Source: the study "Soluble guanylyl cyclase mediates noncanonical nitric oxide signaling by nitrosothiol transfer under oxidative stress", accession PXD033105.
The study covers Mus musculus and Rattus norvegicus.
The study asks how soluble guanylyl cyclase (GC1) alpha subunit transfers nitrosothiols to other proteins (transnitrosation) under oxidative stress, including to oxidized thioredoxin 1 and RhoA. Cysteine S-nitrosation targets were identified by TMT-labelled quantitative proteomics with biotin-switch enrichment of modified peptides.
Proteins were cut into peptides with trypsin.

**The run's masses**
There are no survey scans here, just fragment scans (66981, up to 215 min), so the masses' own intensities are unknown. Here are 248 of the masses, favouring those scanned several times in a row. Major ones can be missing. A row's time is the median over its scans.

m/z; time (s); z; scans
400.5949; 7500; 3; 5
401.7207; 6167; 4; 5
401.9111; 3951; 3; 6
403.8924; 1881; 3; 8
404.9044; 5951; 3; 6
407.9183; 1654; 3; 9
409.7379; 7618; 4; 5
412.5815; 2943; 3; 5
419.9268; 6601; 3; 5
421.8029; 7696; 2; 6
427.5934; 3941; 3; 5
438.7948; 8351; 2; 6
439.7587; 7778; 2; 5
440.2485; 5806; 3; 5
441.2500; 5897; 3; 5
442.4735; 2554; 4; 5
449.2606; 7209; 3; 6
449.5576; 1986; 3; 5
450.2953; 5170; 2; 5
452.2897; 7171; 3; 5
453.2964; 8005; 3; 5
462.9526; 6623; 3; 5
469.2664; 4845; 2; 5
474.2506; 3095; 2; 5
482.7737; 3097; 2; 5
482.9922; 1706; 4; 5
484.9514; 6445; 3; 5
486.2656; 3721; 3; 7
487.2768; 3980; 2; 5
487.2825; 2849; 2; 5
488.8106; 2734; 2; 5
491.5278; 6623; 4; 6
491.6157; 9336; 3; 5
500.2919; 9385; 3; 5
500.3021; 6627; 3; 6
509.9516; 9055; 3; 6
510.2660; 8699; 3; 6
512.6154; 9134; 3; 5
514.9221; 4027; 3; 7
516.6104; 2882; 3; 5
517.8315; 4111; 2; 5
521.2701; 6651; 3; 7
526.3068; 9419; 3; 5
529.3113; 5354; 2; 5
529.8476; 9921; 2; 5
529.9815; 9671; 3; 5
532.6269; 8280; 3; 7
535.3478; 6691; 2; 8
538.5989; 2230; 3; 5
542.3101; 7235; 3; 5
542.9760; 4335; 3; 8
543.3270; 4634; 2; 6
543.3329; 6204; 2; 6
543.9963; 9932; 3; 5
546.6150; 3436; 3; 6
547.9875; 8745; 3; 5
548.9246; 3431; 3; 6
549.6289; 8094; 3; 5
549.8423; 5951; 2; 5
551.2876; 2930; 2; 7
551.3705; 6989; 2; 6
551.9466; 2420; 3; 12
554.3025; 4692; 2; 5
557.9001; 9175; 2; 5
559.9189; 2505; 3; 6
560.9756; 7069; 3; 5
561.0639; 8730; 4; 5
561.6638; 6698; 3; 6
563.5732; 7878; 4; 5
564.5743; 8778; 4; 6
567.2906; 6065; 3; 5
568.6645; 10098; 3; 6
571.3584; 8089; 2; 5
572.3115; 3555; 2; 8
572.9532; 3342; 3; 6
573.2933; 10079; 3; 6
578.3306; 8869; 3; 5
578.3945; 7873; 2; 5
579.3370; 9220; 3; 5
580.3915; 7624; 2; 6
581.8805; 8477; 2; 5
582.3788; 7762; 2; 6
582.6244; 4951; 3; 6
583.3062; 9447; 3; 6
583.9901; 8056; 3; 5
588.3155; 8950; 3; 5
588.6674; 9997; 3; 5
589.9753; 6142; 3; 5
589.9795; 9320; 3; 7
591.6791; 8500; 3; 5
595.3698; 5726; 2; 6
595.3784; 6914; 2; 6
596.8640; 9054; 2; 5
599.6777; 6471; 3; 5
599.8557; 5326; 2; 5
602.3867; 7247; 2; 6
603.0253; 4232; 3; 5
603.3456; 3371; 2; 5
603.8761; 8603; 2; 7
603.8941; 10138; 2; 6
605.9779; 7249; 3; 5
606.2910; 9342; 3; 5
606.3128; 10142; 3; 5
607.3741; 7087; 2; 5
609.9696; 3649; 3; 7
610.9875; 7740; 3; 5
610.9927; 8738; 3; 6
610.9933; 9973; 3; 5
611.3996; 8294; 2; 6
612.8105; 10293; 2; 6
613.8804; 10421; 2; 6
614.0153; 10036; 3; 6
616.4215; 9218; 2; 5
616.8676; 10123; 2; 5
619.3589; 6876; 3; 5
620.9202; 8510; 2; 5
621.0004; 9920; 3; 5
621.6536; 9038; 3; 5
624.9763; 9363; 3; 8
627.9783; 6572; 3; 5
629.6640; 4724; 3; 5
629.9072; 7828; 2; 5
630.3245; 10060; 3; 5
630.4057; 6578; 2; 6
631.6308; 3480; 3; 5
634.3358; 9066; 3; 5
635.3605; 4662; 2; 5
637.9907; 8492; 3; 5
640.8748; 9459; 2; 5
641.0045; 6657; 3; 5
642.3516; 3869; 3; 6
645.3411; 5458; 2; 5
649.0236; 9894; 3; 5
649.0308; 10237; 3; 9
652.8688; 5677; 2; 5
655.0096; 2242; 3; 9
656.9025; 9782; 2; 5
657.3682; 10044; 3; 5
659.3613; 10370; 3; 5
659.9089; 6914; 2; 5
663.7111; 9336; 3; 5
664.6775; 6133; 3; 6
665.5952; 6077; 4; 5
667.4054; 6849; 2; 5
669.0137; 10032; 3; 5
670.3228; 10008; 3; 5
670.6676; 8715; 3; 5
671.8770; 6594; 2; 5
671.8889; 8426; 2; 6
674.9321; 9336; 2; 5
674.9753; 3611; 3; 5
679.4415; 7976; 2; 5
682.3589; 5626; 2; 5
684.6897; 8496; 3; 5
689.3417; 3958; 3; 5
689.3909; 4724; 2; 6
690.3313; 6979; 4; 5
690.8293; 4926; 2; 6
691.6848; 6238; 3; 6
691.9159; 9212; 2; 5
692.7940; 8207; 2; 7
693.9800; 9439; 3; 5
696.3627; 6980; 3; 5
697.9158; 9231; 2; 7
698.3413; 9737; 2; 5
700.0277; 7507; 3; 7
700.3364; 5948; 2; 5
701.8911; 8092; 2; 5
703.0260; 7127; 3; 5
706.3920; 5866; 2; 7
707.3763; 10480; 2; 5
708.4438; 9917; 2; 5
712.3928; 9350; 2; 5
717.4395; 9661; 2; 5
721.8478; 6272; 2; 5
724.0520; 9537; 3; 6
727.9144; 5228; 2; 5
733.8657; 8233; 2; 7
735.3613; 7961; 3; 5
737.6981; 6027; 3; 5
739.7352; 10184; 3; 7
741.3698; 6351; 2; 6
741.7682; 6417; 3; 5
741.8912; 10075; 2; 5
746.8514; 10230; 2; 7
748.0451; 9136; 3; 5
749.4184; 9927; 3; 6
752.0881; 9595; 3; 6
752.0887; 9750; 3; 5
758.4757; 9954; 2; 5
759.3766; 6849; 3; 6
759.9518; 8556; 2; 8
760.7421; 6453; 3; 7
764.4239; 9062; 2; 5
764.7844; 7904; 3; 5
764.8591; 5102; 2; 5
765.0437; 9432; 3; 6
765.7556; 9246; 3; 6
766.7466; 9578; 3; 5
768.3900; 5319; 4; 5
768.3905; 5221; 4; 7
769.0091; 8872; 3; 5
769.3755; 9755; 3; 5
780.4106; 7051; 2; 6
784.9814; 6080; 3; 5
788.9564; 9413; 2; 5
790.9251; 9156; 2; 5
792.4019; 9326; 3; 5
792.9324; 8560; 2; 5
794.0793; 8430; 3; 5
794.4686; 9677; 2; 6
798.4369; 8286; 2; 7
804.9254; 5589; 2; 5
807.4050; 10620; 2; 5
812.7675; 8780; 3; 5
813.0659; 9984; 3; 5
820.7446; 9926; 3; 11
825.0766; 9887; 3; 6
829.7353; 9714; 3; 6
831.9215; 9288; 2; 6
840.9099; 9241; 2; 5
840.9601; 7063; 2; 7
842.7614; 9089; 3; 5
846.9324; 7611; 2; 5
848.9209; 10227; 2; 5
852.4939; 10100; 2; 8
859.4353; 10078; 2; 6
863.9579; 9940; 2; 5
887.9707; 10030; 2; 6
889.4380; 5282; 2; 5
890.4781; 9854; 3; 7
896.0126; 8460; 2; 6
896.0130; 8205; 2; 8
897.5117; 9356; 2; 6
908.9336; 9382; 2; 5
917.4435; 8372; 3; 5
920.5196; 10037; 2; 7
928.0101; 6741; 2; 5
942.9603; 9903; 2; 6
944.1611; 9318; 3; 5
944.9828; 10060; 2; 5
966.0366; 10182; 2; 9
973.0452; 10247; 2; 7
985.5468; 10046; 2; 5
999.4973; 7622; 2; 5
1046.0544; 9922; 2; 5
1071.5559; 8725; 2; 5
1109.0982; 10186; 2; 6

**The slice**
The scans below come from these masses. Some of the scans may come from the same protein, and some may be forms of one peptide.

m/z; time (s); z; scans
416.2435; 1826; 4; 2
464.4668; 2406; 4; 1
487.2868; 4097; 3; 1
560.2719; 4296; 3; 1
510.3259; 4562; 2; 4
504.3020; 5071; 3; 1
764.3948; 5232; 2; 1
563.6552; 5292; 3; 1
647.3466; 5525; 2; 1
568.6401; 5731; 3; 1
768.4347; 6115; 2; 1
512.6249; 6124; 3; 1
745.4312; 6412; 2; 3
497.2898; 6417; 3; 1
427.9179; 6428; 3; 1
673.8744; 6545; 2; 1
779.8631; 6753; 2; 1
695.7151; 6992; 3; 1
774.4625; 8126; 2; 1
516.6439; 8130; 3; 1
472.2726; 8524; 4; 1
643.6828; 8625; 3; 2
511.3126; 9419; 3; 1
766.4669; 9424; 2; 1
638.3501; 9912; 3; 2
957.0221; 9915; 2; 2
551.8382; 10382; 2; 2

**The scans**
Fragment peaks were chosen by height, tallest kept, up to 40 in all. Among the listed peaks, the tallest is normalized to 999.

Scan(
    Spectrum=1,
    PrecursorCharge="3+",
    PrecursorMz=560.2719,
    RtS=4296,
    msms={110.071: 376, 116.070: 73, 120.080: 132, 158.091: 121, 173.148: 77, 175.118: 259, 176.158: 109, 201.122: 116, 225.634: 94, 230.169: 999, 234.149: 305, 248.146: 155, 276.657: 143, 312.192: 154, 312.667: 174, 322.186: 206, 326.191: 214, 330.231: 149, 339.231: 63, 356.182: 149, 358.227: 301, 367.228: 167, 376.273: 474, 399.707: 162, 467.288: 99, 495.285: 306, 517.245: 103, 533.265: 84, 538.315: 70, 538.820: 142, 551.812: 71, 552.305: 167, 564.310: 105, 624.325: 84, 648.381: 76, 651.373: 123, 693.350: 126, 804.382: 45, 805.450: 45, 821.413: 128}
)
Plausible peptides:
#1 [+229.1629]-QHESM[+15.9949]QELEFR (near certain)
From: Serine/threonine-protein kinase TAO1 (Taok1, O88664, Rattus norvegicus)
Ions assigned:
230.17 → cleaved tag
110.07 → immonium H
495.29 → b2+
358.23 → b1+
175.12 → y1+
322.19 → y2+
312.67 → b3++
248.15 → b2++
330.23 → a1+
356.18 → b4++
120.08 → immonium F
821.41 → y6+
693.35 → y5+
158.09 → y1-NH3+
564.31 → y4+
467.29 → a2+
624.33 → b3+
804.38 → y6-NH3+

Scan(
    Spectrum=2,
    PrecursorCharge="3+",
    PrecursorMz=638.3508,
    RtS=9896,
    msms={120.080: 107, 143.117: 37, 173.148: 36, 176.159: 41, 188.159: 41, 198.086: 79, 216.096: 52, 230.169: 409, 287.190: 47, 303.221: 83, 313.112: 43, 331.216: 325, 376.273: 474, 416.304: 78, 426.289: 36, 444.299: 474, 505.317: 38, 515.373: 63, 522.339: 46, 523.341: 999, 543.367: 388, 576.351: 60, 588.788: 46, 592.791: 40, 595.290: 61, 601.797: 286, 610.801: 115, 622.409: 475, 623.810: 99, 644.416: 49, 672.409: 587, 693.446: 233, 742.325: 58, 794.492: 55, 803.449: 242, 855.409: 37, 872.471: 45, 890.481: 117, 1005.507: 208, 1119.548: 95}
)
Plausible peptides:
#1 [+229.1629]-TLVEMSDNTAVFK[+229.1629] (near certain)
From: Inhibitor of nuclear factor kappa-B kinase-interacting protein (Ikbip, Q5EAJ6, Rattus norvegicus)
Ions assigned:
523.34 → y2+
672.41 → b4+
622.41 → y3+
444.30 → b2+
376.27 → y1+
230.17 → cleaved tag
543.37 → b3+
331.22 → b1+
803.45 → b5+
693.45 → y4+
1005.51 → b7+
890.48 → b6+
120.08 → immonium F
1119.55 → b8+
303.22 → a1+
198.09 → internal NT-H2O
416.30 → a2+
515.37 → a3+
794.49 → y5+
216.10 → internal NT
644.42 → a4+
872.47 → b6-H2O+
426.29 → b2-H2O+
Apparently also in the isolation window: [+229.1629]-YSDM[+15.9949]IVAAIQAEK[+229.1629] (3+, m/z 638.35): y2+ 505.32, y3+ 576.35, b3+ 595.29, b4+ 742.33, b5+ 855.41

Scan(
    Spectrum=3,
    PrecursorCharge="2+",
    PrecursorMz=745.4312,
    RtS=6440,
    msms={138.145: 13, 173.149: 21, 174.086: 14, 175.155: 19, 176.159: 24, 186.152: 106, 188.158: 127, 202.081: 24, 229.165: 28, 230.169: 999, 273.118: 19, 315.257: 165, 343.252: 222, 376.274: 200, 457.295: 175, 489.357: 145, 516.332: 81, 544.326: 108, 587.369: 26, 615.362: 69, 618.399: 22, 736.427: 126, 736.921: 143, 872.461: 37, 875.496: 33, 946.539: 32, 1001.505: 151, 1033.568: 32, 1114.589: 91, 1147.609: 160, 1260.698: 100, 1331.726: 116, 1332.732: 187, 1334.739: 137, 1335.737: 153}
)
Plausible peptides:
#1 [+229.1629]-INSAEQEIK[+229.1629] (near certain)
From: Inhibitor of nuclear factor kappa-B kinase-interacting protein (Ikbip, Q5EAJ6, Rattus norvegicus)
Ions assigned:
230.17 → cleaved tag
343.25 → b1+
376.27 → y1+
457.30 → b2+
315.26 → a1+
1147.61 → y8+
1001.51 → b7+
489.36 → y2+
736.92 → precursor-NH3++
736.43 → precursor-H2O++
544.33 → b3+
1114.59 → b8+
516.33 → a3+
615.36 → b4+
872.46 → b6+
875.50 → y5+
1033.57 → y7+
946.54 → y6+
587.37 → a4+
202.08 → internal NS
618.40 → y3+
273.12 → internal NSA
174.09 → internal NS-CO

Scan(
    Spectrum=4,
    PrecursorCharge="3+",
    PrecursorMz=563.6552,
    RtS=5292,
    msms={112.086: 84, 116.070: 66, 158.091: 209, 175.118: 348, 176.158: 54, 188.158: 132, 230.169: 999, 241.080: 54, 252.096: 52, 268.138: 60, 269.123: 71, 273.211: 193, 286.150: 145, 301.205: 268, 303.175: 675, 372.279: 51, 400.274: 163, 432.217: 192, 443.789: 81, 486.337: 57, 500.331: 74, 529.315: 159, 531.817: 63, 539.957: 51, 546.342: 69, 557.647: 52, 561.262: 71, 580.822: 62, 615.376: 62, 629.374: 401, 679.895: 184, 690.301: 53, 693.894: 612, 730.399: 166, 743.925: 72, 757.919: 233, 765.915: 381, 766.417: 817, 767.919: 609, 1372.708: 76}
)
Plausible peptides:
#1 [+229.1629]-AVEK[+229.1629]LEEEQR (near certain)
From: Inhibitor of nuclear factor kappa-B kinase-interacting protein (Ikbip, Q5EAJ6, Rattus norvegicus)
Ions assigned:
230.17 → cleaved tag
303.18 → y2+
693.89 → b8++
629.37 → b7++
175.12 → y1+
301.21 → b1+
757.92 → b9++
158.09 → y1-NH3+
273.21 → a1+
432.22 → y3+
400.27 → b2+
529.32 → b3+
286.15 → y2-NH3+
112.09 → immonium R-NH3
443.79 → b4++
500.33 → b5++
561.26 → y4+
580.82 → y7++
690.30 → y5+
557.65 → precursor-H2O+++
372.28 → a2+

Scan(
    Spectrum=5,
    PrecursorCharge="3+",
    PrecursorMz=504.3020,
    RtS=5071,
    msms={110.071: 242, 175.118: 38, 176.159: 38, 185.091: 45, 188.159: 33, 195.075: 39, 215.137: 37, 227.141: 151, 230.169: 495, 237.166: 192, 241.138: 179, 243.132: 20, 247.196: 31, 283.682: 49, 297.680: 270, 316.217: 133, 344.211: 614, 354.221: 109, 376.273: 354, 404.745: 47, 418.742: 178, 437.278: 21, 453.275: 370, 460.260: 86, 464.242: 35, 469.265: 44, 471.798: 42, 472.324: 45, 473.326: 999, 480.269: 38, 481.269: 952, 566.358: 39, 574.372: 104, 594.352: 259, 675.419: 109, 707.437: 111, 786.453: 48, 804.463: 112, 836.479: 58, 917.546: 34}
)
Plausible peptides:
#1 [+229.1629]-NHLLETTPK[+229.1629] (near certain)
From: Serine/threonine-protein kinase TAO1 (Taok1, O88664, Rattus norvegicus)
Ions assigned:
473.33 → y2+
481.27 → b2+
344.21 → b1+
230.17 → cleaved tag
453.28 → a2+
376.27 → y1+
297.68 → b3++
594.35 → b3+
110.07 → immonium H
237.17 → y2++
241.14 → b2++
418.74 → b5++
316.22 → a1+
804.46 → y5+
707.44 → b4+
354.22 → b4++
675.42 → y4+
574.37 → y3+
460.26 → b6-H2O++
836.48 → b5+
786.45 → y5-H2O+
469.27 → b6++
566.36 → a3+
215.14 → internal LE-CO
464.24 → b2-NH3+
917.55 → y6+
243.13 → internal LE

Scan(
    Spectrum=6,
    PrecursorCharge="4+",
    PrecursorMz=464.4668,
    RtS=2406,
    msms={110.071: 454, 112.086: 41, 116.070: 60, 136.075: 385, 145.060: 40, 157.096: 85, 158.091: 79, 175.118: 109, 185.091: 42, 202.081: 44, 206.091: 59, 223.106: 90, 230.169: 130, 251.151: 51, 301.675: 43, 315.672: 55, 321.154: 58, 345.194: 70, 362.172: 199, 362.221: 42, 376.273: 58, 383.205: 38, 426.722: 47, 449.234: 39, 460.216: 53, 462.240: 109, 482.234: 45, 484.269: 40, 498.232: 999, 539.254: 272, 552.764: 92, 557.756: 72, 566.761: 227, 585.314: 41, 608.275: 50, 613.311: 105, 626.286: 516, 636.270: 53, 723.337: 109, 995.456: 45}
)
Plausible peptides:
#1 [+229.1629]-DREYSDHPSGGSYR (near certain)
From: RNA-binding motif protein, X chromosome retrogene-like (Rbmxrtl, P84586, Rattus norvegicus) (or a close relative)
Ions assigned:
498.23 → b6++
626.29 → y6+
110.07 → immonium H
136.08 → immonium Y
539.25 → y5+
566.76 → b7++
362.17 → y7++
230.17 → cleaved tag
175.12 → y1+
723.34 → y7+
613.31 → b3-NH3+
157.10 → internal PS-CO
158.09 → y1-NH3+
557.76 → b7-H2O++
345.19 → b1+
321.15 → y2-NH3+
315.67 → b3++
251.15 → b2++
608.28 → y6-H2O+
482.23 → y4+
995.46 → b6+
202.08 → internal SGG
185.09 → internal PS
112.09 → immonium R-NH3
484.27 → b2-NH3+
145.06 → internal SG

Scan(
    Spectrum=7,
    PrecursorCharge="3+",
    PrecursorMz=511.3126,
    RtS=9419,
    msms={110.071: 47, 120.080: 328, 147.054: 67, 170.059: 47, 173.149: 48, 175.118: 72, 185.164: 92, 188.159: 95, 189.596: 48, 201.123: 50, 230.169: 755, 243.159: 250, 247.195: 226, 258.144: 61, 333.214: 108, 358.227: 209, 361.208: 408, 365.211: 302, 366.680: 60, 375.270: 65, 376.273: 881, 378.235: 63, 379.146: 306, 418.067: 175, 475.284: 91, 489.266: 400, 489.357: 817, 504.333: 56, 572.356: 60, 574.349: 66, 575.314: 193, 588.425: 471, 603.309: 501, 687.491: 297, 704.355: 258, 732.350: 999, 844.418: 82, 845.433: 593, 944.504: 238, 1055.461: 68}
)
Plausible peptides:
#1 [+229.1629]-MQNELVVLK[+229.1629] (near certain)
From: Inhibitor of nuclear factor kappa-B kinase-interacting protein (Ikbip, Q5EAJ6, Rattus norvegicus)
Ions assigned:
732.35 → b4+
376.27 → y1+
489.36 → y2+
230.17 → cleaved tag
845.43 → b5+
603.31 → b3+
588.43 → y3+
361.21 → b1+
489.27 → b2+
687.49 → y4+
704.36 → a4+
944.50 → b6+
575.31 → a3+
333.21 → a1+

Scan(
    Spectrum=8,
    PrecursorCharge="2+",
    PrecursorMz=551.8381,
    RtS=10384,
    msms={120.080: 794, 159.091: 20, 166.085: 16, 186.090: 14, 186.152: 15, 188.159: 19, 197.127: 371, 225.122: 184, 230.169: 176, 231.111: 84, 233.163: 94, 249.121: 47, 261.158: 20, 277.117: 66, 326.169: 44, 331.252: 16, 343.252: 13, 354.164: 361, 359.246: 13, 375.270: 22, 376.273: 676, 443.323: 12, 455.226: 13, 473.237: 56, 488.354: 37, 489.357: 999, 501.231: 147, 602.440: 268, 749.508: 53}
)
Plausible peptides:
#1 [+42.0106]-MLVDLIK[+229.1629] (very likely)
From: RCG51249 (rCG_51249, A6IYI4, Rattus norvegicus)
Ions assigned:
489.36 → y2+
376.27 → y1+
602.44 → y3+
230.17 → cleaved tag
501.23 → b4+
359.25 → y1-NH3+

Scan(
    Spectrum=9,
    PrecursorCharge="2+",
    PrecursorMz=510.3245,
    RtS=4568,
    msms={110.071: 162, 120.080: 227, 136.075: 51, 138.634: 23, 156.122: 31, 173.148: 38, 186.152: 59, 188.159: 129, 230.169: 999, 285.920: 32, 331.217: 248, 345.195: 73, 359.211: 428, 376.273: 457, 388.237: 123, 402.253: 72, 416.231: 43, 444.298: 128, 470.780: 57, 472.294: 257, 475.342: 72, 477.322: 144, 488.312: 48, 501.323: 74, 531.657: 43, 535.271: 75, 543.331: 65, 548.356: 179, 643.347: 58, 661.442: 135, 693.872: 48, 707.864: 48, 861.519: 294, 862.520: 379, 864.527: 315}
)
Plausible peptides: not identified

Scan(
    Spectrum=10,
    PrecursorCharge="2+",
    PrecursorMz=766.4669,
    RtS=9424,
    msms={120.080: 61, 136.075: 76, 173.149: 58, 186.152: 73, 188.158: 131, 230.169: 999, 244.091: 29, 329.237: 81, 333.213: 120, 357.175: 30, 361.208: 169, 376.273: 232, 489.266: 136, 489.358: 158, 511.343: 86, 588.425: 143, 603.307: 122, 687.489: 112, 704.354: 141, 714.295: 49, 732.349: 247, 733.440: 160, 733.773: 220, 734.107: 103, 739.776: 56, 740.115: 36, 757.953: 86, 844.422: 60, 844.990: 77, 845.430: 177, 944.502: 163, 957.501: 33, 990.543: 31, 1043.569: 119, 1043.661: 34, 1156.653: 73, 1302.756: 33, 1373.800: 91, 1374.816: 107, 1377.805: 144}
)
Same neutral mass as scan 7, at another charge and at about the same time. Recurring here: scan 7's b3+, b4+, b5+, b6+, y1+, y2+, y3+ and y4+.
Plausible peptides:
#1 [+229.1629]-MQNELVVLK[+229.1629] (near certain)
From: Inhibitor of nuclear factor kappa-B kinase-interacting protein (Ikbip, Q5EAJ6, Rattus norvegicus)
Ions assigned:
230.17 → cleaved tag
732.35 → b4+
376.27 → y1+
845.43 → b5+
361.21 → b1+
944.50 → b6+
489.36 → y2+
588.43 → y3+
704.35 → a4+
489.27 → b2+
603.31 → b3+
333.21 → a1+
1043.57 → b7+
687.49 → y4+
757.95 → precursor-NH3++
1156.65 → b8+
1043.66 → y7+
357.18 → internal NEL
244.09 → internal NE

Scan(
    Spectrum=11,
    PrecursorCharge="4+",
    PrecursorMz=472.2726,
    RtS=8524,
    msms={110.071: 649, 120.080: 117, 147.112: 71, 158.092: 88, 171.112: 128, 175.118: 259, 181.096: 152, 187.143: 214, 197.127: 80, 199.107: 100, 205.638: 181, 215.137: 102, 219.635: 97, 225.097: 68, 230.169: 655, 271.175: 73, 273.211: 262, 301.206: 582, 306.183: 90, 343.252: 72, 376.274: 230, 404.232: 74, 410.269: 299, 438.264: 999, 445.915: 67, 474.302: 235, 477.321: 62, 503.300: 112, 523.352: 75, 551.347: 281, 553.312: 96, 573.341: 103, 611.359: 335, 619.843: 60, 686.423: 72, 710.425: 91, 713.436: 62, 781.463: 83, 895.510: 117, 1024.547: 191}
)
Plausible peptides:
#1 [+229.1629]-AHLPTIENAVHSVLR (near certain)
From: Inhibitor of nuclear factor kappa-B kinase-interacting protein (Ikbip, Q5EAJ6, Rattus norvegicus)
Ions assigned:
438.26 → b2+
230.17 → cleaved tag
110.07 → immonium H
301.21 → b1+
611.36 → y5+
410.27 → a2+
551.35 → b3+
273.21 → a1+
175.12 → y1+
474.30 → y4+
187.14 → internal TI-CO
1024.55 → y9+
181.10 → internal PT-H2O
171.11 → internal AV
895.51 → y8+
215.14 → internal TI
199.11 → internal PT
219.64 → b2++
553.31 → b8++
710.43 → y6+
306.18 → y5++
158.09 → y1-NH3+
781.46 → y7+
197.13 → internal TI-H2O
523.35 → a3+
271.18 → y2-NH3+
225.10 → internal HS
445.92 → y12+++
619.84 → y11++

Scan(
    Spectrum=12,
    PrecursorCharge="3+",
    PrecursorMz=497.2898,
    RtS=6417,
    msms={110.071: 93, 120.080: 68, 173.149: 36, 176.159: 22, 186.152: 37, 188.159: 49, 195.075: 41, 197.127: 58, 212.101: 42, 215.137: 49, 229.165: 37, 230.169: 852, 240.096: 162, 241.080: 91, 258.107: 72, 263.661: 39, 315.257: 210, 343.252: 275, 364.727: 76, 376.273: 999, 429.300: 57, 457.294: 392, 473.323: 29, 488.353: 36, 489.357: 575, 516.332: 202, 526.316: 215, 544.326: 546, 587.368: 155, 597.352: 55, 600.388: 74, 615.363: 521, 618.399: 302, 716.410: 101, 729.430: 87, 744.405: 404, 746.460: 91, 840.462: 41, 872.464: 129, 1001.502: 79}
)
The same neutral mass as scan 3, in a different charge state and at about the same time. The peaks in common include scan 3's b2+, b3+, b4+, b6+, b7+, y1+, y2+ and y3+.
Plausible peptides:
#1 [+229.1629]-INSAEQEIK[+229.1629] (near certain)
From: Inhibitor of nuclear factor kappa-B kinase-interacting protein (Ikbip, Q5EAJ6, Rattus norvegicus)
Ions assigned:
376.27 → y1+
230.17 → cleaved tag
489.36 → y2+
544.33 → b3+
615.36 → b4+
744.41 → b5+
457.29 → b2+
618.40 → y3+
343.25 → b1+
526.32 → b3-H2O+
315.26 → a1+
516.33 → a3+
240.10 → internal EQ-H2O
587.37 → a4+
872.46 → b6+
716.41 → a5+
746.46 → y4+
729.43 → y4-NH3+
1001.50 → b7+
364.73 → y4-H2O++
600.39 → y3-H2O+
258.11 → internal EQ
429.30 → a2+
597.35 → b4-H2O+

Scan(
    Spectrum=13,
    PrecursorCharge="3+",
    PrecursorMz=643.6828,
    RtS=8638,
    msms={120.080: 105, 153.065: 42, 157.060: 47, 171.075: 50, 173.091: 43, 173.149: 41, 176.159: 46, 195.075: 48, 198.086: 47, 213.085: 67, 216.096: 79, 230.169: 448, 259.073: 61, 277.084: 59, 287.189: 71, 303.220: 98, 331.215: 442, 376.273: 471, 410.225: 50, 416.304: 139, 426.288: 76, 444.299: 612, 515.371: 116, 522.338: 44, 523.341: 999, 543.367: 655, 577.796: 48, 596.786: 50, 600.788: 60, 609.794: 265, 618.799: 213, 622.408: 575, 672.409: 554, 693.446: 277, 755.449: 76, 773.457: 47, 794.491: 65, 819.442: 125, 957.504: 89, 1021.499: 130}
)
Against scan 2, the neutral mass is about 16.00 Da heavier. Shared peaks include scan 2's b2+, b3+, b4+, y1+, y2+, y3+, y4+ and y5+. Moved by the same mass: scan 2's b5+ to 819.44, b7+ to 1021.50.
Plausible peptides:
#1 [+229.1629]-TLVEM[+15.9949]SDNTAVFK[+229.1629] (near certain)
From: Inhibitor of nuclear factor kappa-B kinase-interacting protein (Ikbip, Q5EAJ6, Rattus norvegicus)
Ions assigned:
523.34 → y2+
543.37 → b3+
444.30 → b2+
622.41 → y3+
672.41 → b4+
376.27 → y1+
230.17 → cleaved tag
331.22 → b1+
693.45 → y4+
416.30 → a2+
1021.50 → b7+
819.44 → b5+
515.37 → a3+
120.08 → immonium F
303.22 → a1+
957.50 → b7-CH4SO+
216.10 → internal NT
426.29 → b2-H2O+
755.45 → b5-CH4SO+
794.49 → y5+
259.07 → internal EM[+15.9949]-H2O
277.08 → internal EM[+15.9949]
198.09 → internal NT-H2O
173.09 → internal TA

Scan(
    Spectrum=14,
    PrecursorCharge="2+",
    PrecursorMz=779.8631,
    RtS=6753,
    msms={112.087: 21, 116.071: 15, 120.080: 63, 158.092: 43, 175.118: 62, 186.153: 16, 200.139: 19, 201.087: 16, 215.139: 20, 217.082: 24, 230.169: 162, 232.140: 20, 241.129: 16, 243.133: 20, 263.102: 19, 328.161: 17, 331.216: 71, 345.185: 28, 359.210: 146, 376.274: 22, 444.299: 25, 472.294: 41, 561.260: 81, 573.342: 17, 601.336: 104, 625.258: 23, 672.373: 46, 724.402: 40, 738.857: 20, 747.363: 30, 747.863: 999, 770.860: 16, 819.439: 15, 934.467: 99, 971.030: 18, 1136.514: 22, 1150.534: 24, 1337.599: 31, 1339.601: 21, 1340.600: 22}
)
Plausible peptides:
#1 [+229.1629]-EIEAFDSESM[+15.9949]R (near certain)
From: Serine/threonine-protein kinase TAO1 (Taok1, O88664, Rattus norvegicus)
Ions assigned:
747.86 → precursor-CH4SO++
230.17 → cleaved tag
359.21 → b1+
601.34 → b3+
934.47 → b6+
561.26 → y5-CH4SO+
331.22 → a1+
120.08 → immonium F
175.12 → y1+
672.37 → b4+
158.09 → y1-NH3+
472.29 → b2+
345.19 → y3-CH4SO+
444.30 → a2+
1150.53 → b8+
625.26 → y5+
1136.51 → y10-CH4SO+
112.09 → immonium R-NH3
573.34 → a3+
770.86 → precursor-H2O++
819.44 → b5+

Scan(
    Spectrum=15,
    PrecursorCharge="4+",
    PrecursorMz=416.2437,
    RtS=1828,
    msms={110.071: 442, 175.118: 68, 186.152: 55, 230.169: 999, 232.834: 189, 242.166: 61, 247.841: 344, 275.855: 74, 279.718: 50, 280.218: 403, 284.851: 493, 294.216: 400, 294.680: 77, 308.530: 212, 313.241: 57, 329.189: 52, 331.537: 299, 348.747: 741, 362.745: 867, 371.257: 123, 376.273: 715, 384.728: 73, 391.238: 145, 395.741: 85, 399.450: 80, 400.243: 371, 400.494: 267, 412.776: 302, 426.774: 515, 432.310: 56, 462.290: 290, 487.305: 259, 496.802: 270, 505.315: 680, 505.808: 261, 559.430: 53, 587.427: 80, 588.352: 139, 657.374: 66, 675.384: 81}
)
Plausible peptides:
#1 [+229.1629]-K[+229.1629]HQASM[+15.9949]EK[+229.1629] (near certain)
From: Serine/threonine-protein kinase TAO1 (Taok1, O88664, Rattus norvegicus)
Ions assigned:
230.17 → cleaved tag
362.75 → b2++
376.27 → y1+
505.32 → y2+
426.77 → b3++
284.85 → b3+++
110.07 → immonium H
294.22 → b1++
400.24 → precursor-CH4SO++++
462.29 → b4++
496.80 → b5-H2O++
400.49 → precursor-CH4SO++++ M+1
505.81 → b5++
487.31 → y2-H2O+
308.53 → b4+++
588.35 → y3-CH4SO+
675.38 → y4-CH4SO+
587.43 → b1+
242.17 → b2+++
559.43 → a1+

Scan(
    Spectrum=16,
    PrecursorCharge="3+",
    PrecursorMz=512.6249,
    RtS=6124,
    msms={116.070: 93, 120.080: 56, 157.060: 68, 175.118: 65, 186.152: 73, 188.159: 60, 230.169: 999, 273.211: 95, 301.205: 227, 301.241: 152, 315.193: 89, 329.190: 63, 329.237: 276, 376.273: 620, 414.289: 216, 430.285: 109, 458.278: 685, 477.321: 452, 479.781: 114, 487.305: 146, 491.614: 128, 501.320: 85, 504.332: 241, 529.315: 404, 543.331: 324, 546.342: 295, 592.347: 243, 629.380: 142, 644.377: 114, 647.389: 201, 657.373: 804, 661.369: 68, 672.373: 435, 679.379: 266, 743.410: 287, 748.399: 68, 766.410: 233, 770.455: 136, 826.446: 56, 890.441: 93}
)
Plausible peptides:
#1 [+229.1629]-VEAQLSSDTK[+229.1629] (near certain)
From: Inhibitor of nuclear factor kappa-B kinase-interacting protein (Ikbip, Q5EAJ6, Rattus norvegicus)
Ions assigned:
230.17 → cleaved tag
657.37 → b4+
458.28 → b2+
376.27 → y1+
477.32 → y2+
529.32 → b3+
329.24 → b1+
679.38 → y4+
592.35 → y3+
766.41 → y5+
301.24 → a1+
629.38 → a4+
770.46 → b5+
430.29 → a2+
501.32 → a3+
661.37 → y4-H2O+
748.40 → y5-H2O+

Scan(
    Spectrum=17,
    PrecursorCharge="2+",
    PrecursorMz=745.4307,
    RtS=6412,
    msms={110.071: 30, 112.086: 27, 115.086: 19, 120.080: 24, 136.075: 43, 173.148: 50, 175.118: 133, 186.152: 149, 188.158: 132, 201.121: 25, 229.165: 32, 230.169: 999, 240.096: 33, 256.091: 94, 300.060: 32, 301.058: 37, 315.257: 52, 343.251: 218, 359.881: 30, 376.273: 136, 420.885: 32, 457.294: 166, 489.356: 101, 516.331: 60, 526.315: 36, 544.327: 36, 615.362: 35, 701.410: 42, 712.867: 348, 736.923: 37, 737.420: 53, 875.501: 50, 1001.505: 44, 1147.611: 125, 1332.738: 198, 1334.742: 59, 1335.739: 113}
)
Same neutral mass as scan 12, at another charge and at about the same time. Shared peaks include that scan's b1+, b2+, b3+, b4+, b7+, y1+ and y2+.
Plausible peptides:
#1 [+229.1629]-INSAEQEIK[+229.1629] (near certain)
From: Inhibitor of nuclear factor kappa-B kinase-interacting protein (Ikbip, Q5EAJ6, Rattus norvegicus)
Ions assigned:
230.17 → cleaved tag
343.25 → b1+
457.29 → b2+
376.27 → y1+
1147.61 → y8+
489.36 → y2+
516.33 → a3+
737.42 → precursor-NH3++ M+1
315.26 → a1+
875.50 → y5+
1001.51 → b7+
736.92 → precursor-NH3++
544.33 → b3+
526.32 → b3-H2O+
615.36 → b4+

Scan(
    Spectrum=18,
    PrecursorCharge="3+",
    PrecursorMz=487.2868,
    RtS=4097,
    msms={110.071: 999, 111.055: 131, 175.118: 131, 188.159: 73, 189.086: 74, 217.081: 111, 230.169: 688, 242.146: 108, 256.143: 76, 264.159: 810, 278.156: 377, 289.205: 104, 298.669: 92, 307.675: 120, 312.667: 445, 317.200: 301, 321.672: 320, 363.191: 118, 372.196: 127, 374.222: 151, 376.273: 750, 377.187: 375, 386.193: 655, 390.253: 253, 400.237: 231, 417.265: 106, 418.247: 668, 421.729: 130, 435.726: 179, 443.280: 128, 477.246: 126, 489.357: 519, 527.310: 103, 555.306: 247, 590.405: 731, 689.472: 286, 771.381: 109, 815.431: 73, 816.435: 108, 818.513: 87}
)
Plausible peptides:
#1 [+229.1629]-STHSEVTLK[+229.1629] (near certain)
From: Inhibitor of nuclear factor kappa-B kinase-interacting protein (Ikbip, Q5EAJ6, Rattus norvegicus)
Ions assigned:
110.07 → immonium H
376.27 → y1+
590.41 → y3+
230.17 → cleaved tag
418.25 → b2+
386.19 → b5++
489.36 → y2+
312.67 → b4-H2O++
278.16 → b3++
377.19 → b5-H2O++
321.67 → b4++
317.20 → b1+
689.47 → y4+
390.25 → a2+
555.31 → b3+
400.24 → b2-H2O+
435.73 → b6++
477.25 → b7-H2O++
217.08 → internal SE
771.38 → b5+
289.21 → a1+
527.31 → a3+
818.51 → y5+
189.09 → internal SE-CO

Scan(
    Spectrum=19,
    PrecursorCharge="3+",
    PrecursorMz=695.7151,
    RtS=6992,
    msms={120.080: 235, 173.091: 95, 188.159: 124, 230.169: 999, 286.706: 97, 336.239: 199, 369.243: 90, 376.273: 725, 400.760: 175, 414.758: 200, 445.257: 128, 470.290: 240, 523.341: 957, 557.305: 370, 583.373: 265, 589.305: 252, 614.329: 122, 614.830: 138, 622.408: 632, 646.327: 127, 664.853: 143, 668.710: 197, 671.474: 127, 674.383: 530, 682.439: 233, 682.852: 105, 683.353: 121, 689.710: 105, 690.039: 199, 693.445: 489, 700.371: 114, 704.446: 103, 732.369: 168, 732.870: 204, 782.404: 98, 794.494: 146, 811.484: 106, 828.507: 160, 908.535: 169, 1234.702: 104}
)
Compared with scan 13, the neutral mass is about 156.10 Da heavier. Shared peaks include that scan's y1+, y2+, y3+, y4+ and y5+. Shifted by that mass: scan 13's b4+ to 828.51 (b5+ here).
Plausible peptides:
#1 [+229.1629]-RTLVEM[+15.9949]SDNTAVFK[+229.1629] (near certain)
From: Inhibitor of nuclear factor kappa-B kinase-interacting protein (Ikbip, Q5EAJ6, Rattus norvegicus)
Ions assigned:
230.17 → cleaved tag
523.34 → y2+
376.27 → y1+
622.41 → y3+
674.38 → precursor-CH4SO+++
693.45 → y4+
583.37 → b3-NH3+
589.31 → b8++
470.29 → b2-NH3+
120.08 → immonium F
682.44 → b4-NH3+
732.87 → b11++ M+1
414.76 → b5++
690.04 → precursor-NH3+++
908.54 → y6+
732.37 → b11++
828.51 → b5+
794.49 → y5+
646.33 → b9++
811.48 → b5-NH3+
689.71 → precursor-H2O+++
173.09 → internal TA

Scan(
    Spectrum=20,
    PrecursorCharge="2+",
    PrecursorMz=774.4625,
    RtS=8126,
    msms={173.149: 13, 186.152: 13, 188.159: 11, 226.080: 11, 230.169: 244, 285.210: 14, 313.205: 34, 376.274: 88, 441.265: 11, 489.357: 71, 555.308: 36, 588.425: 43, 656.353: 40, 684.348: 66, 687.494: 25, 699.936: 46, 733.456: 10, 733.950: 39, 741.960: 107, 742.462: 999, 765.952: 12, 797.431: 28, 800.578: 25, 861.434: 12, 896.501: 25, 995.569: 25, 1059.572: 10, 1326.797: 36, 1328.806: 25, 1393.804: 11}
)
Compared with scan 10, the neutral mass is about 15.99 Da heavier. Shared peaks include that scan's y1+, y2+, y3+ and y4+. Shifted by that mass: that scan's b5+ to 861.43, b7+ to 1059.57.
Plausible peptides:
#1 [+229.1629]-M[+15.9949]QNELVVLK[+229.1629] (very likely)
From: Inhibitor of nuclear factor kappa-B kinase-interacting protein (Ikbip, Q5EAJ6, Rattus norvegicus)
Ions assigned:
742.46 → precursor-CH4SO++
230.17 → cleaved tag
376.27 → y1+
489.36 → y2+
684.35 → b4-CH4SO+
588.43 → y3+
555.31 → b3-CH4SO+
797.43 → b5-CH4SO+
687.49 → y4+
896.50 → b6-CH4SO+
995.57 → b7-CH4SO+
800.58 → y5+
861.43 → b5+
765.95 → precursor-NH3++
441.27 → b2-CH4SO+
1059.57 → b7+

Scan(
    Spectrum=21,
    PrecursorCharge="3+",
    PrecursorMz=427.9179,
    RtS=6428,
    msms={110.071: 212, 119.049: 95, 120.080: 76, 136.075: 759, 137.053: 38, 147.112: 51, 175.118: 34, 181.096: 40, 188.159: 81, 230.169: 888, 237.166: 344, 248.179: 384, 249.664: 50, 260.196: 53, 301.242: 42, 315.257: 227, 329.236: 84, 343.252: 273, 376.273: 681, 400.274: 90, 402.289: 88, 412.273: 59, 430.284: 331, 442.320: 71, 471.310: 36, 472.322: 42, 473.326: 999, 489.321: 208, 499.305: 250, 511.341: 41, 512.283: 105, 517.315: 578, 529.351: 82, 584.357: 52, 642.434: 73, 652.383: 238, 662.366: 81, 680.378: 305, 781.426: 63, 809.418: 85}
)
Plausible peptides:
#1 [+229.1629]-LSSYEPK[+229.1629] (near certain)
From: Inhibitor of nuclear factor kappa-B kinase-interacting protein (Ikbip, Q5EAJ6, Rattus norvegicus)
Ions assigned:
473.33 → y2+
230.17 → cleaved tag
136.08 → immonium Y
376.27 → y1+
517.32 → b3+
237.17 → y2++
430.28 → b2+
680.38 → b4+
343.25 → b1+
499.31 → b3-H2O+
652.38 → a4+
315.26 → a1+
489.32 → a3+
402.29 → a2+
809.42 → b5+
662.37 → b4-H2O+
781.43 → a5+
412.27 → b2-H2O+
584.36 → y3-H2O+

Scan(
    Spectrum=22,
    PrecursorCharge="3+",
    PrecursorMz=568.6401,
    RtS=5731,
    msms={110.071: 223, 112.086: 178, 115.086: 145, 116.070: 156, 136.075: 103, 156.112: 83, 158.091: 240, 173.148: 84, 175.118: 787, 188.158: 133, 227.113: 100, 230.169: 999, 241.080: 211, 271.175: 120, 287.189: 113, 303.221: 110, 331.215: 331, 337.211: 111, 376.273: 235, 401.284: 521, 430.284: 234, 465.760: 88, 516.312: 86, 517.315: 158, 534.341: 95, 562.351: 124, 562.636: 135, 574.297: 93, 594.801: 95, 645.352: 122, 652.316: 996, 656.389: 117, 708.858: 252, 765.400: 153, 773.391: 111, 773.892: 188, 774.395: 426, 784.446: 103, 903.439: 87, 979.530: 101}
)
Plausible peptides:
#1 [+229.1629]-TVSRQEEEDLLR (near certain)
From: Inhibitor of nuclear factor kappa-B kinase-interacting protein (Ikbip, Q5EAJ6, Rattus norvegicus)
Ions assigned:
230.17 → cleaved tag
652.32 → b9++
175.12 → y1+
401.28 → y3+
774.40 → y6+
331.22 → b1+
708.86 → b10++
158.09 → y1-NH3+
430.28 → b2+
112.09 → immonium R-NH3
517.32 → b3+
765.40 → b11++
562.64 → precursor-H2O+++
645.35 → y5+
271.18 → y2-NH3+
656.39 → b4-NH3+
337.21 → b4++
303.22 → a1+
784.45 → b5-NH3+
594.80 → b8++
465.76 → b6++
903.44 → y7+
516.31 → y4+

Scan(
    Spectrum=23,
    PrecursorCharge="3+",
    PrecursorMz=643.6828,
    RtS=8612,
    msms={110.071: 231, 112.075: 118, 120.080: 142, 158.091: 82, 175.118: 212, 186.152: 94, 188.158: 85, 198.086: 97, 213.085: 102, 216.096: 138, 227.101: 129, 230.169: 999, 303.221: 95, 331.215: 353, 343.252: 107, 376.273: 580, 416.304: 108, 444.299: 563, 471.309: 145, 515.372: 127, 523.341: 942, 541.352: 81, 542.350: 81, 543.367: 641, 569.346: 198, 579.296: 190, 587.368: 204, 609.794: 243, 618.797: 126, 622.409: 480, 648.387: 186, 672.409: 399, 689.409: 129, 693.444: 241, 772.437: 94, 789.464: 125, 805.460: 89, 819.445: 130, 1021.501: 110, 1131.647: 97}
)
The same precursor as scan 13 and at about the same time. Recurring here: that scan's b3+, b4+, b5+, b7+, y1+, y2+, y3+ and y4+.
Plausible peptides:
#1 [+229.1629]-TLVEM[+15.9949]SDNTAVFK[+229.1629] (near certain)
From: Inhibitor of nuclear factor kappa-B kinase-interacting protein (Ikbip, Q5EAJ6, Rattus norvegicus)
Ions assigned:
230.17 → cleaved tag
523.34 → y2+
543.37 → b3+
376.27 → y1+
444.30 → b2+
622.41 → y3+
672.41 → b4+
331.22 → b1+
693.44 → y4+
120.08 → immonium F
216.10 → internal NT
819.45 → b5+
515.37 → a3+
1021.50 → b7+
416.30 → a2+
198.09 → internal NT-H2O
303.22 → a1+

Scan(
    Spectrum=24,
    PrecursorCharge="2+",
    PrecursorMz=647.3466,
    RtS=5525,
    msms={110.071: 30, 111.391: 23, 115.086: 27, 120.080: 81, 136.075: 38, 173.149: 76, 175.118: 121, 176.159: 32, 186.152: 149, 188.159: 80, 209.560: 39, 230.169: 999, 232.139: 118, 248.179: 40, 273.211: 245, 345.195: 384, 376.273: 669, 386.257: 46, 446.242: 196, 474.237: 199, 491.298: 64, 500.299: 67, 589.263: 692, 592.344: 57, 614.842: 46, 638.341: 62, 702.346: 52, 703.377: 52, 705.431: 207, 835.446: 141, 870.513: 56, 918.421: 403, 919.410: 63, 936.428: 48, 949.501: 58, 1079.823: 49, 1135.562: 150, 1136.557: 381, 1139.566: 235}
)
Plausible peptides:
#1 [+229.1629]-DEDLTDK[+229.1629] (near certain)
From: Inhibitor of nuclear factor kappa-B kinase-interacting protein (Ikbip, Q5EAJ6, Rattus norvegicus)
Ions assigned:
230.17 → cleaved tag
589.26 → b3+
376.27 → y1+
918.42 → b6+
345.20 → b1+
705.43 → y4+
474.24 → b2+
446.24 → a2+
491.30 → y2+
638.34 → precursor-H2O++
949.50 → y6+
592.34 → y3+
702.35 → b4+

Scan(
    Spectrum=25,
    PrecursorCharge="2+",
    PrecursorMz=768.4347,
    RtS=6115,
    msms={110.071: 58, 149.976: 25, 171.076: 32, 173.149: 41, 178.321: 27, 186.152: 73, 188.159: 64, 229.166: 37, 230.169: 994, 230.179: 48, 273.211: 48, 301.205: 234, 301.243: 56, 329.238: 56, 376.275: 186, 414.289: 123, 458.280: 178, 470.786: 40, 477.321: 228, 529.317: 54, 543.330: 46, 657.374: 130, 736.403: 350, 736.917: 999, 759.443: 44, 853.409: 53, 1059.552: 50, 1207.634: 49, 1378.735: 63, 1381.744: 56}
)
The same neutral mass as scan 16, at another charge and at about the same time. Recurring here: scan 16's b1+, b2+, b3+, b4+, y1+ and y2+.
Plausible peptides:
#1 [+229.1629]-VEAQLSSDTK[+229.1629] (near certain)
From: Inhibitor of nuclear factor kappa-B kinase-interacting protein (Ikbip, Q5EAJ6, Rattus norvegicus)
Ions assigned:
230.17 → cleaved tag
477.32 → y2+
376.28 → y1+
458.28 → b2+
657.37 → b4+
329.24 → b1+
301.24 → a1+
529.32 → b3+
1059.55 → b8+
1207.63 → y9+

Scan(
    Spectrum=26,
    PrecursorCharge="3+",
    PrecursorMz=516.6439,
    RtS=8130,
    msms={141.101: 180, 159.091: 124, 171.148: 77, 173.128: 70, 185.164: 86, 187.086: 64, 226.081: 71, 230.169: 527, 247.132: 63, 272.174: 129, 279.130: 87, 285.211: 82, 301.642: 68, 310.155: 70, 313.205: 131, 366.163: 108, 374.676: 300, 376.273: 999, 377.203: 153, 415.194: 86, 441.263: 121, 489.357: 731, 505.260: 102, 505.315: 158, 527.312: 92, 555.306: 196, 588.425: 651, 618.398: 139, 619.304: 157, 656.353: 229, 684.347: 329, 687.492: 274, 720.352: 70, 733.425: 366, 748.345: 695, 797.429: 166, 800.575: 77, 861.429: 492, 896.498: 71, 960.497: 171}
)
The same neutral mass as scan 20, at another charge and at about the same time. Shared peaks include that scan's b5+, y1+, y2+, y3+, y4+ and y5+.
Plausible peptides:
#1 [+229.1629]-M[+15.9949]QNELVVLK[+229.1629] (near certain)
From: Inhibitor of nuclear factor kappa-B kinase-interacting protein (Ikbip, Q5EAJ6, Rattus norvegicus)
Ions assigned:
376.27 → y1+
489.36 → y2+
748.35 → b4+
588.43 → y3+
230.17 → cleaved tag
861.43 → b5+
684.35 → b4-CH4SO+
687.49 → y4+
555.31 → b3-CH4SO+
960.50 → b6+
797.43 → b5-CH4SO+
619.30 → b3+
377.20 → b1+
441.26 → b2-CH4SO+
505.26 → b2+
800.58 → y5+
896.50 → b6-CH4SO+
720.35 → a4+

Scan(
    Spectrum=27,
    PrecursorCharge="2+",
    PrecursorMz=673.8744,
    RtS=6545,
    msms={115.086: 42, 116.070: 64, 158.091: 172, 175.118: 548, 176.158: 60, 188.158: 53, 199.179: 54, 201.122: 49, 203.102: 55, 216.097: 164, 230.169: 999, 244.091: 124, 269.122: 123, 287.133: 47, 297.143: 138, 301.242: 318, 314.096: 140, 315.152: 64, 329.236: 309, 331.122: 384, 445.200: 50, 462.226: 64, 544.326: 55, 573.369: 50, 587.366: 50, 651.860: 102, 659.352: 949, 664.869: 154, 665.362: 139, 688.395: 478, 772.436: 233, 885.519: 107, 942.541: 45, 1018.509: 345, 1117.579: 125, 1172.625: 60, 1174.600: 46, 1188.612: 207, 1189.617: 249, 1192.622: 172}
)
Plausible peptides:
#1 [+229.1629]-VSQDLIGTER (near certain)
From: Inhibitor of nuclear factor kappa-B kinase-interacting protein (Ikbip, Q5EAJ6, Rattus norvegicus)
Ions assigned:
230.17 → cleaved tag
659.35 → b4+
175.12 → y1+
688.40 → y6+
331.12 → internal SQD
1018.51 → y9+
301.24 → a1+
329.24 → b1+
772.44 → b5+
158.09 → y1-NH3+
216.10 → internal SQ
664.87 → precursor-H2O++
665.36 → precursor-NH3++
244.09 → internal QD
885.52 → b6+
462.23 → y4+
1172.63 → b9+
544.33 → b3+
445.20 → y4-NH3+
287.13 → y2-NH3+
942.54 → b7+

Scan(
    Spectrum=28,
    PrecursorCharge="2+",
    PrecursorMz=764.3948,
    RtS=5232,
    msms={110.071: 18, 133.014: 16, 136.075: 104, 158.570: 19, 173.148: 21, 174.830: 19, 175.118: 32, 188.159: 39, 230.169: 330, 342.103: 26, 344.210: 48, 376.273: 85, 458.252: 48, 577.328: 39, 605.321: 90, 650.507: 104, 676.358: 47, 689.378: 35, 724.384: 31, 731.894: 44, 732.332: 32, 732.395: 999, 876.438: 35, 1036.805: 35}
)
Plausible peptides:
#1 [+229.1629]-NNFAAEM[+15.9949]EK[+229.1629] (near certain)
From: Serine/threonine-protein kinase TAO1 (Taok1, O88664, Rattus norvegicus)
Ions assigned:
732.40 → precursor-CH4SO++
230.17 → cleaved tag
605.32 → b3+
376.27 → y1+
344.21 → b1+
458.25 → b2+
676.36 → b4+
577.33 → a3+
876.44 → b6+

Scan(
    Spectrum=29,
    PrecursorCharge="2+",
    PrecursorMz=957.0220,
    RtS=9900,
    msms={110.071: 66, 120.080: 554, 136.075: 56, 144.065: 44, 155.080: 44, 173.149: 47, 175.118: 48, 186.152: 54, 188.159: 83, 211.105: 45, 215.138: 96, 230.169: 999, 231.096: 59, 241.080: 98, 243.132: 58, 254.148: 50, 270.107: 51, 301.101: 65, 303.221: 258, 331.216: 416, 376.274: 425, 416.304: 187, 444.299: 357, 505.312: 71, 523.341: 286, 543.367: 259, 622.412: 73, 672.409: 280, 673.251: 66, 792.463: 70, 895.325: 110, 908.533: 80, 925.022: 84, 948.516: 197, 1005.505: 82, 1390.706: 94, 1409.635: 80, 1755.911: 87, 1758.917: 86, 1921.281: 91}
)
The same neutral mass as scan 2, in a different charge state and at about the same time. Shared peaks include scan 2's b1+, b2+, b3+, b4+, b7+, y1+, y2+ and y3+.
Plausible peptides:
#1 [+229.1629]-TLVEMSDNTAVFK[+229.1629] (near certain)
From: Inhibitor of nuclear factor kappa-B kinase-interacting protein (Ikbip, Q5EAJ6, Rattus norvegicus)
Ions assigned:
230.17 → cleaved tag
120.08 → immonium F
376.27 → y1+
331.22 → b1+
444.30 → b2+
523.34 → y2+
672.41 → b4+
543.37 → b3+
303.22 → a1+
948.52 → precursor-NH3++
416.30 → a2+
1390.71 → b11+
1005.51 → b7+
908.53 → y6+
622.41 → y3+

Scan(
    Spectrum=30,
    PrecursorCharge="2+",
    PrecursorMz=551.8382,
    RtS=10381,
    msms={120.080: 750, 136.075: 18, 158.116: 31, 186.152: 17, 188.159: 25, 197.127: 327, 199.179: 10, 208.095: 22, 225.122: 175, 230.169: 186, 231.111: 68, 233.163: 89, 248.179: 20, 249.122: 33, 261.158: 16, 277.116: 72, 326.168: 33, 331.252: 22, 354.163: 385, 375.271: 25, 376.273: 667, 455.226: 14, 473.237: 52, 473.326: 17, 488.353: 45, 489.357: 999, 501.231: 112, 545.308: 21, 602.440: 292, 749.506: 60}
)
Same precursor as scan 8 and at about the same time. The peaks in common include that scan's b4+, y1+, y2+ and y3+.
Plausible peptides:
#1 [+42.0106]-MLVDLIK[+229.1629] (very likely)
From: RCG51249 (rCG_51249, A6IYI4, Rattus norvegicus)
Ions assigned:
489.36 → y2+
376.27 → y1+
602.44 → y3+
230.17 → cleaved tag
501.23 → b4+

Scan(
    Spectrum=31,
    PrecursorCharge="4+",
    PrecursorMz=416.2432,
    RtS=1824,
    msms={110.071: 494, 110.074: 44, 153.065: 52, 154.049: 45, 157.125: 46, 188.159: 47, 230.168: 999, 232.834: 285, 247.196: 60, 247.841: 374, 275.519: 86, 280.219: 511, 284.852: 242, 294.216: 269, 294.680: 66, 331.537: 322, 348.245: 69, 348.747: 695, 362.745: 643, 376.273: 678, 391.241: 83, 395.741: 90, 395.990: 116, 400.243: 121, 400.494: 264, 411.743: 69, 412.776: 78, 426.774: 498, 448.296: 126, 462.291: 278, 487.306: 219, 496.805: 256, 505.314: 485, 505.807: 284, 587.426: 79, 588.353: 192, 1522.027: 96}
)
The same precursor as scan 15 and at about the same time. Recurring here: that scan's b1++, b2++, b3++, b3+++, b4++, b5++, y1+ and y2+.
Plausible peptides:
#1 [+229.1629]-K[+229.1629]HQASM[+15.9949]EK[+229.1629] (near certain)
From: Serine/threonine-protein kinase TAO1 (Taok1, O88664, Rattus norvegicus)
Ions assigned:
230.17 → cleaved tag
376.27 → y1+
362.75 → b2++
426.77 → b3++
110.07 → immonium H
505.31 → y2+
505.81 → b5++
462.29 → b4++
294.22 → b1++
496.81 → b5-H2O++
284.85 → b3+++
487.31 → y2-H2O+
588.35 → y3-CH4SO+
400.24 → precursor-CH4SO++++
587.43 → b1+
411.74 → precursor-H2O++++

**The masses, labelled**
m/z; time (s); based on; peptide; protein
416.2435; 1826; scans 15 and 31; [+229.1629]-K[+229.1629]HQASM[+15.9949]EK[+229.1629]; Taok1
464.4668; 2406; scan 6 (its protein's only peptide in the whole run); [+229.1629]-DREYSDHPSGGSYR; Rbmxrtl (or a close relative) (rests on one peptide)
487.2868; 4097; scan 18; [+229.1629]-STHSEVTLK[+229.1629]; Ikbip
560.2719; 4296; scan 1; [+229.1629]-QHESM[+15.9949]QELEFR; Taok1
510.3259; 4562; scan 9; not assigned; -
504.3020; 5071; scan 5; [+229.1629]-NHLLETTPK[+229.1629]; Taok1
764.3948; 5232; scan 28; [+229.1629]-NNFAAEM[+15.9949]EK[+229.1629]; Taok1
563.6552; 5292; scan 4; [+229.1629]-AVEK[+229.1629]LEEEQR; Ikbip
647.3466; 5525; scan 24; [+229.1629]-DEDLTDK[+229.1629]; Ikbip
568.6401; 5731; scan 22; [+229.1629]-TVSRQEEEDLLR; Ikbip
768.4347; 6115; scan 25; [+229.1629]-VEAQLSSDTK[+229.1629]; Ikbip
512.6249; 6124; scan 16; [+229.1629]-VEAQLSSDTK[+229.1629]; Ikbip
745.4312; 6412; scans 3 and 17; [+229.1629]-INSAEQEIK[+229.1629]; Ikbip
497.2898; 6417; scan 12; [+229.1629]-INSAEQEIK[+229.1629]; Ikbip
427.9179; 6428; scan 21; [+229.1629]-LSSYEPK[+229.1629]; Ikbip
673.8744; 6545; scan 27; [+229.1629]-VSQDLIGTER; Ikbip
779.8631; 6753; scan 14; [+229.1629]-EIEAFDSESM[+15.9949]R; Taok1
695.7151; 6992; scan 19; [+229.1629]-RTLVEM[+15.9949]SDNTAVFK[+229.1629]; Ikbip
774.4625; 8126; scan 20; [+229.1629]-M[+15.9949]QNELVVLK[+229.1629]; Ikbip
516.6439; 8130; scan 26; [+229.1629]-M[+15.9949]QNELVVLK[+229.1629]; Ikbip
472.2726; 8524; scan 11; [+229.1629]-AHLPTIENAVHSVLR; Ikbip
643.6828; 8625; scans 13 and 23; [+229.1629]-TLVEM[+15.9949]SDNTAVFK[+229.1629]; Ikbip
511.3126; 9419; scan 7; [+229.1629]-MQNELVVLK[+229.1629]; Ikbip
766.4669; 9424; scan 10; [+229.1629]-MQNELVVLK[+229.1629]; Ikbip
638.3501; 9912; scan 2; [+229.1629]-TLVEMSDNTAVFK[+229.1629]; Ikbip
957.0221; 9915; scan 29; [+229.1629]-TLVEMSDNTAVFK[+229.1629]; Ikbip
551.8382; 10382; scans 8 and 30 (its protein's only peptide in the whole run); [+42.0106]-MLVDLIK[+229.1629]; RCG51249 (A6IYI4) (rests on one peptide)

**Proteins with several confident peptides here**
- Scans 1, 5, 14, 15, 28 and 31: 5 peptides of Serine/threonine-protein kinase TAO1 (Taok1, O88664, Rattus norvegicus). These scans cover residues 505-513, 517-524, 655-665, 742-750 and 874-884 of its 1001 residues.
- Scans 2, 3, 4, 7, 10, 11, 12, 13, 16, 17, 18, 19, 20, 21, 22, 23, 24, 25, 26, 27 and 29: 12 peptides of Inhibitor of nuclear factor kappa-B kinase-interacting protein (Ikbip, Q5EAJ6, Rattus norvegicus). These scans cover residues 158-171, 176-193, 212-243, 249-262, 268-292 and 334-342 of its 373 residues.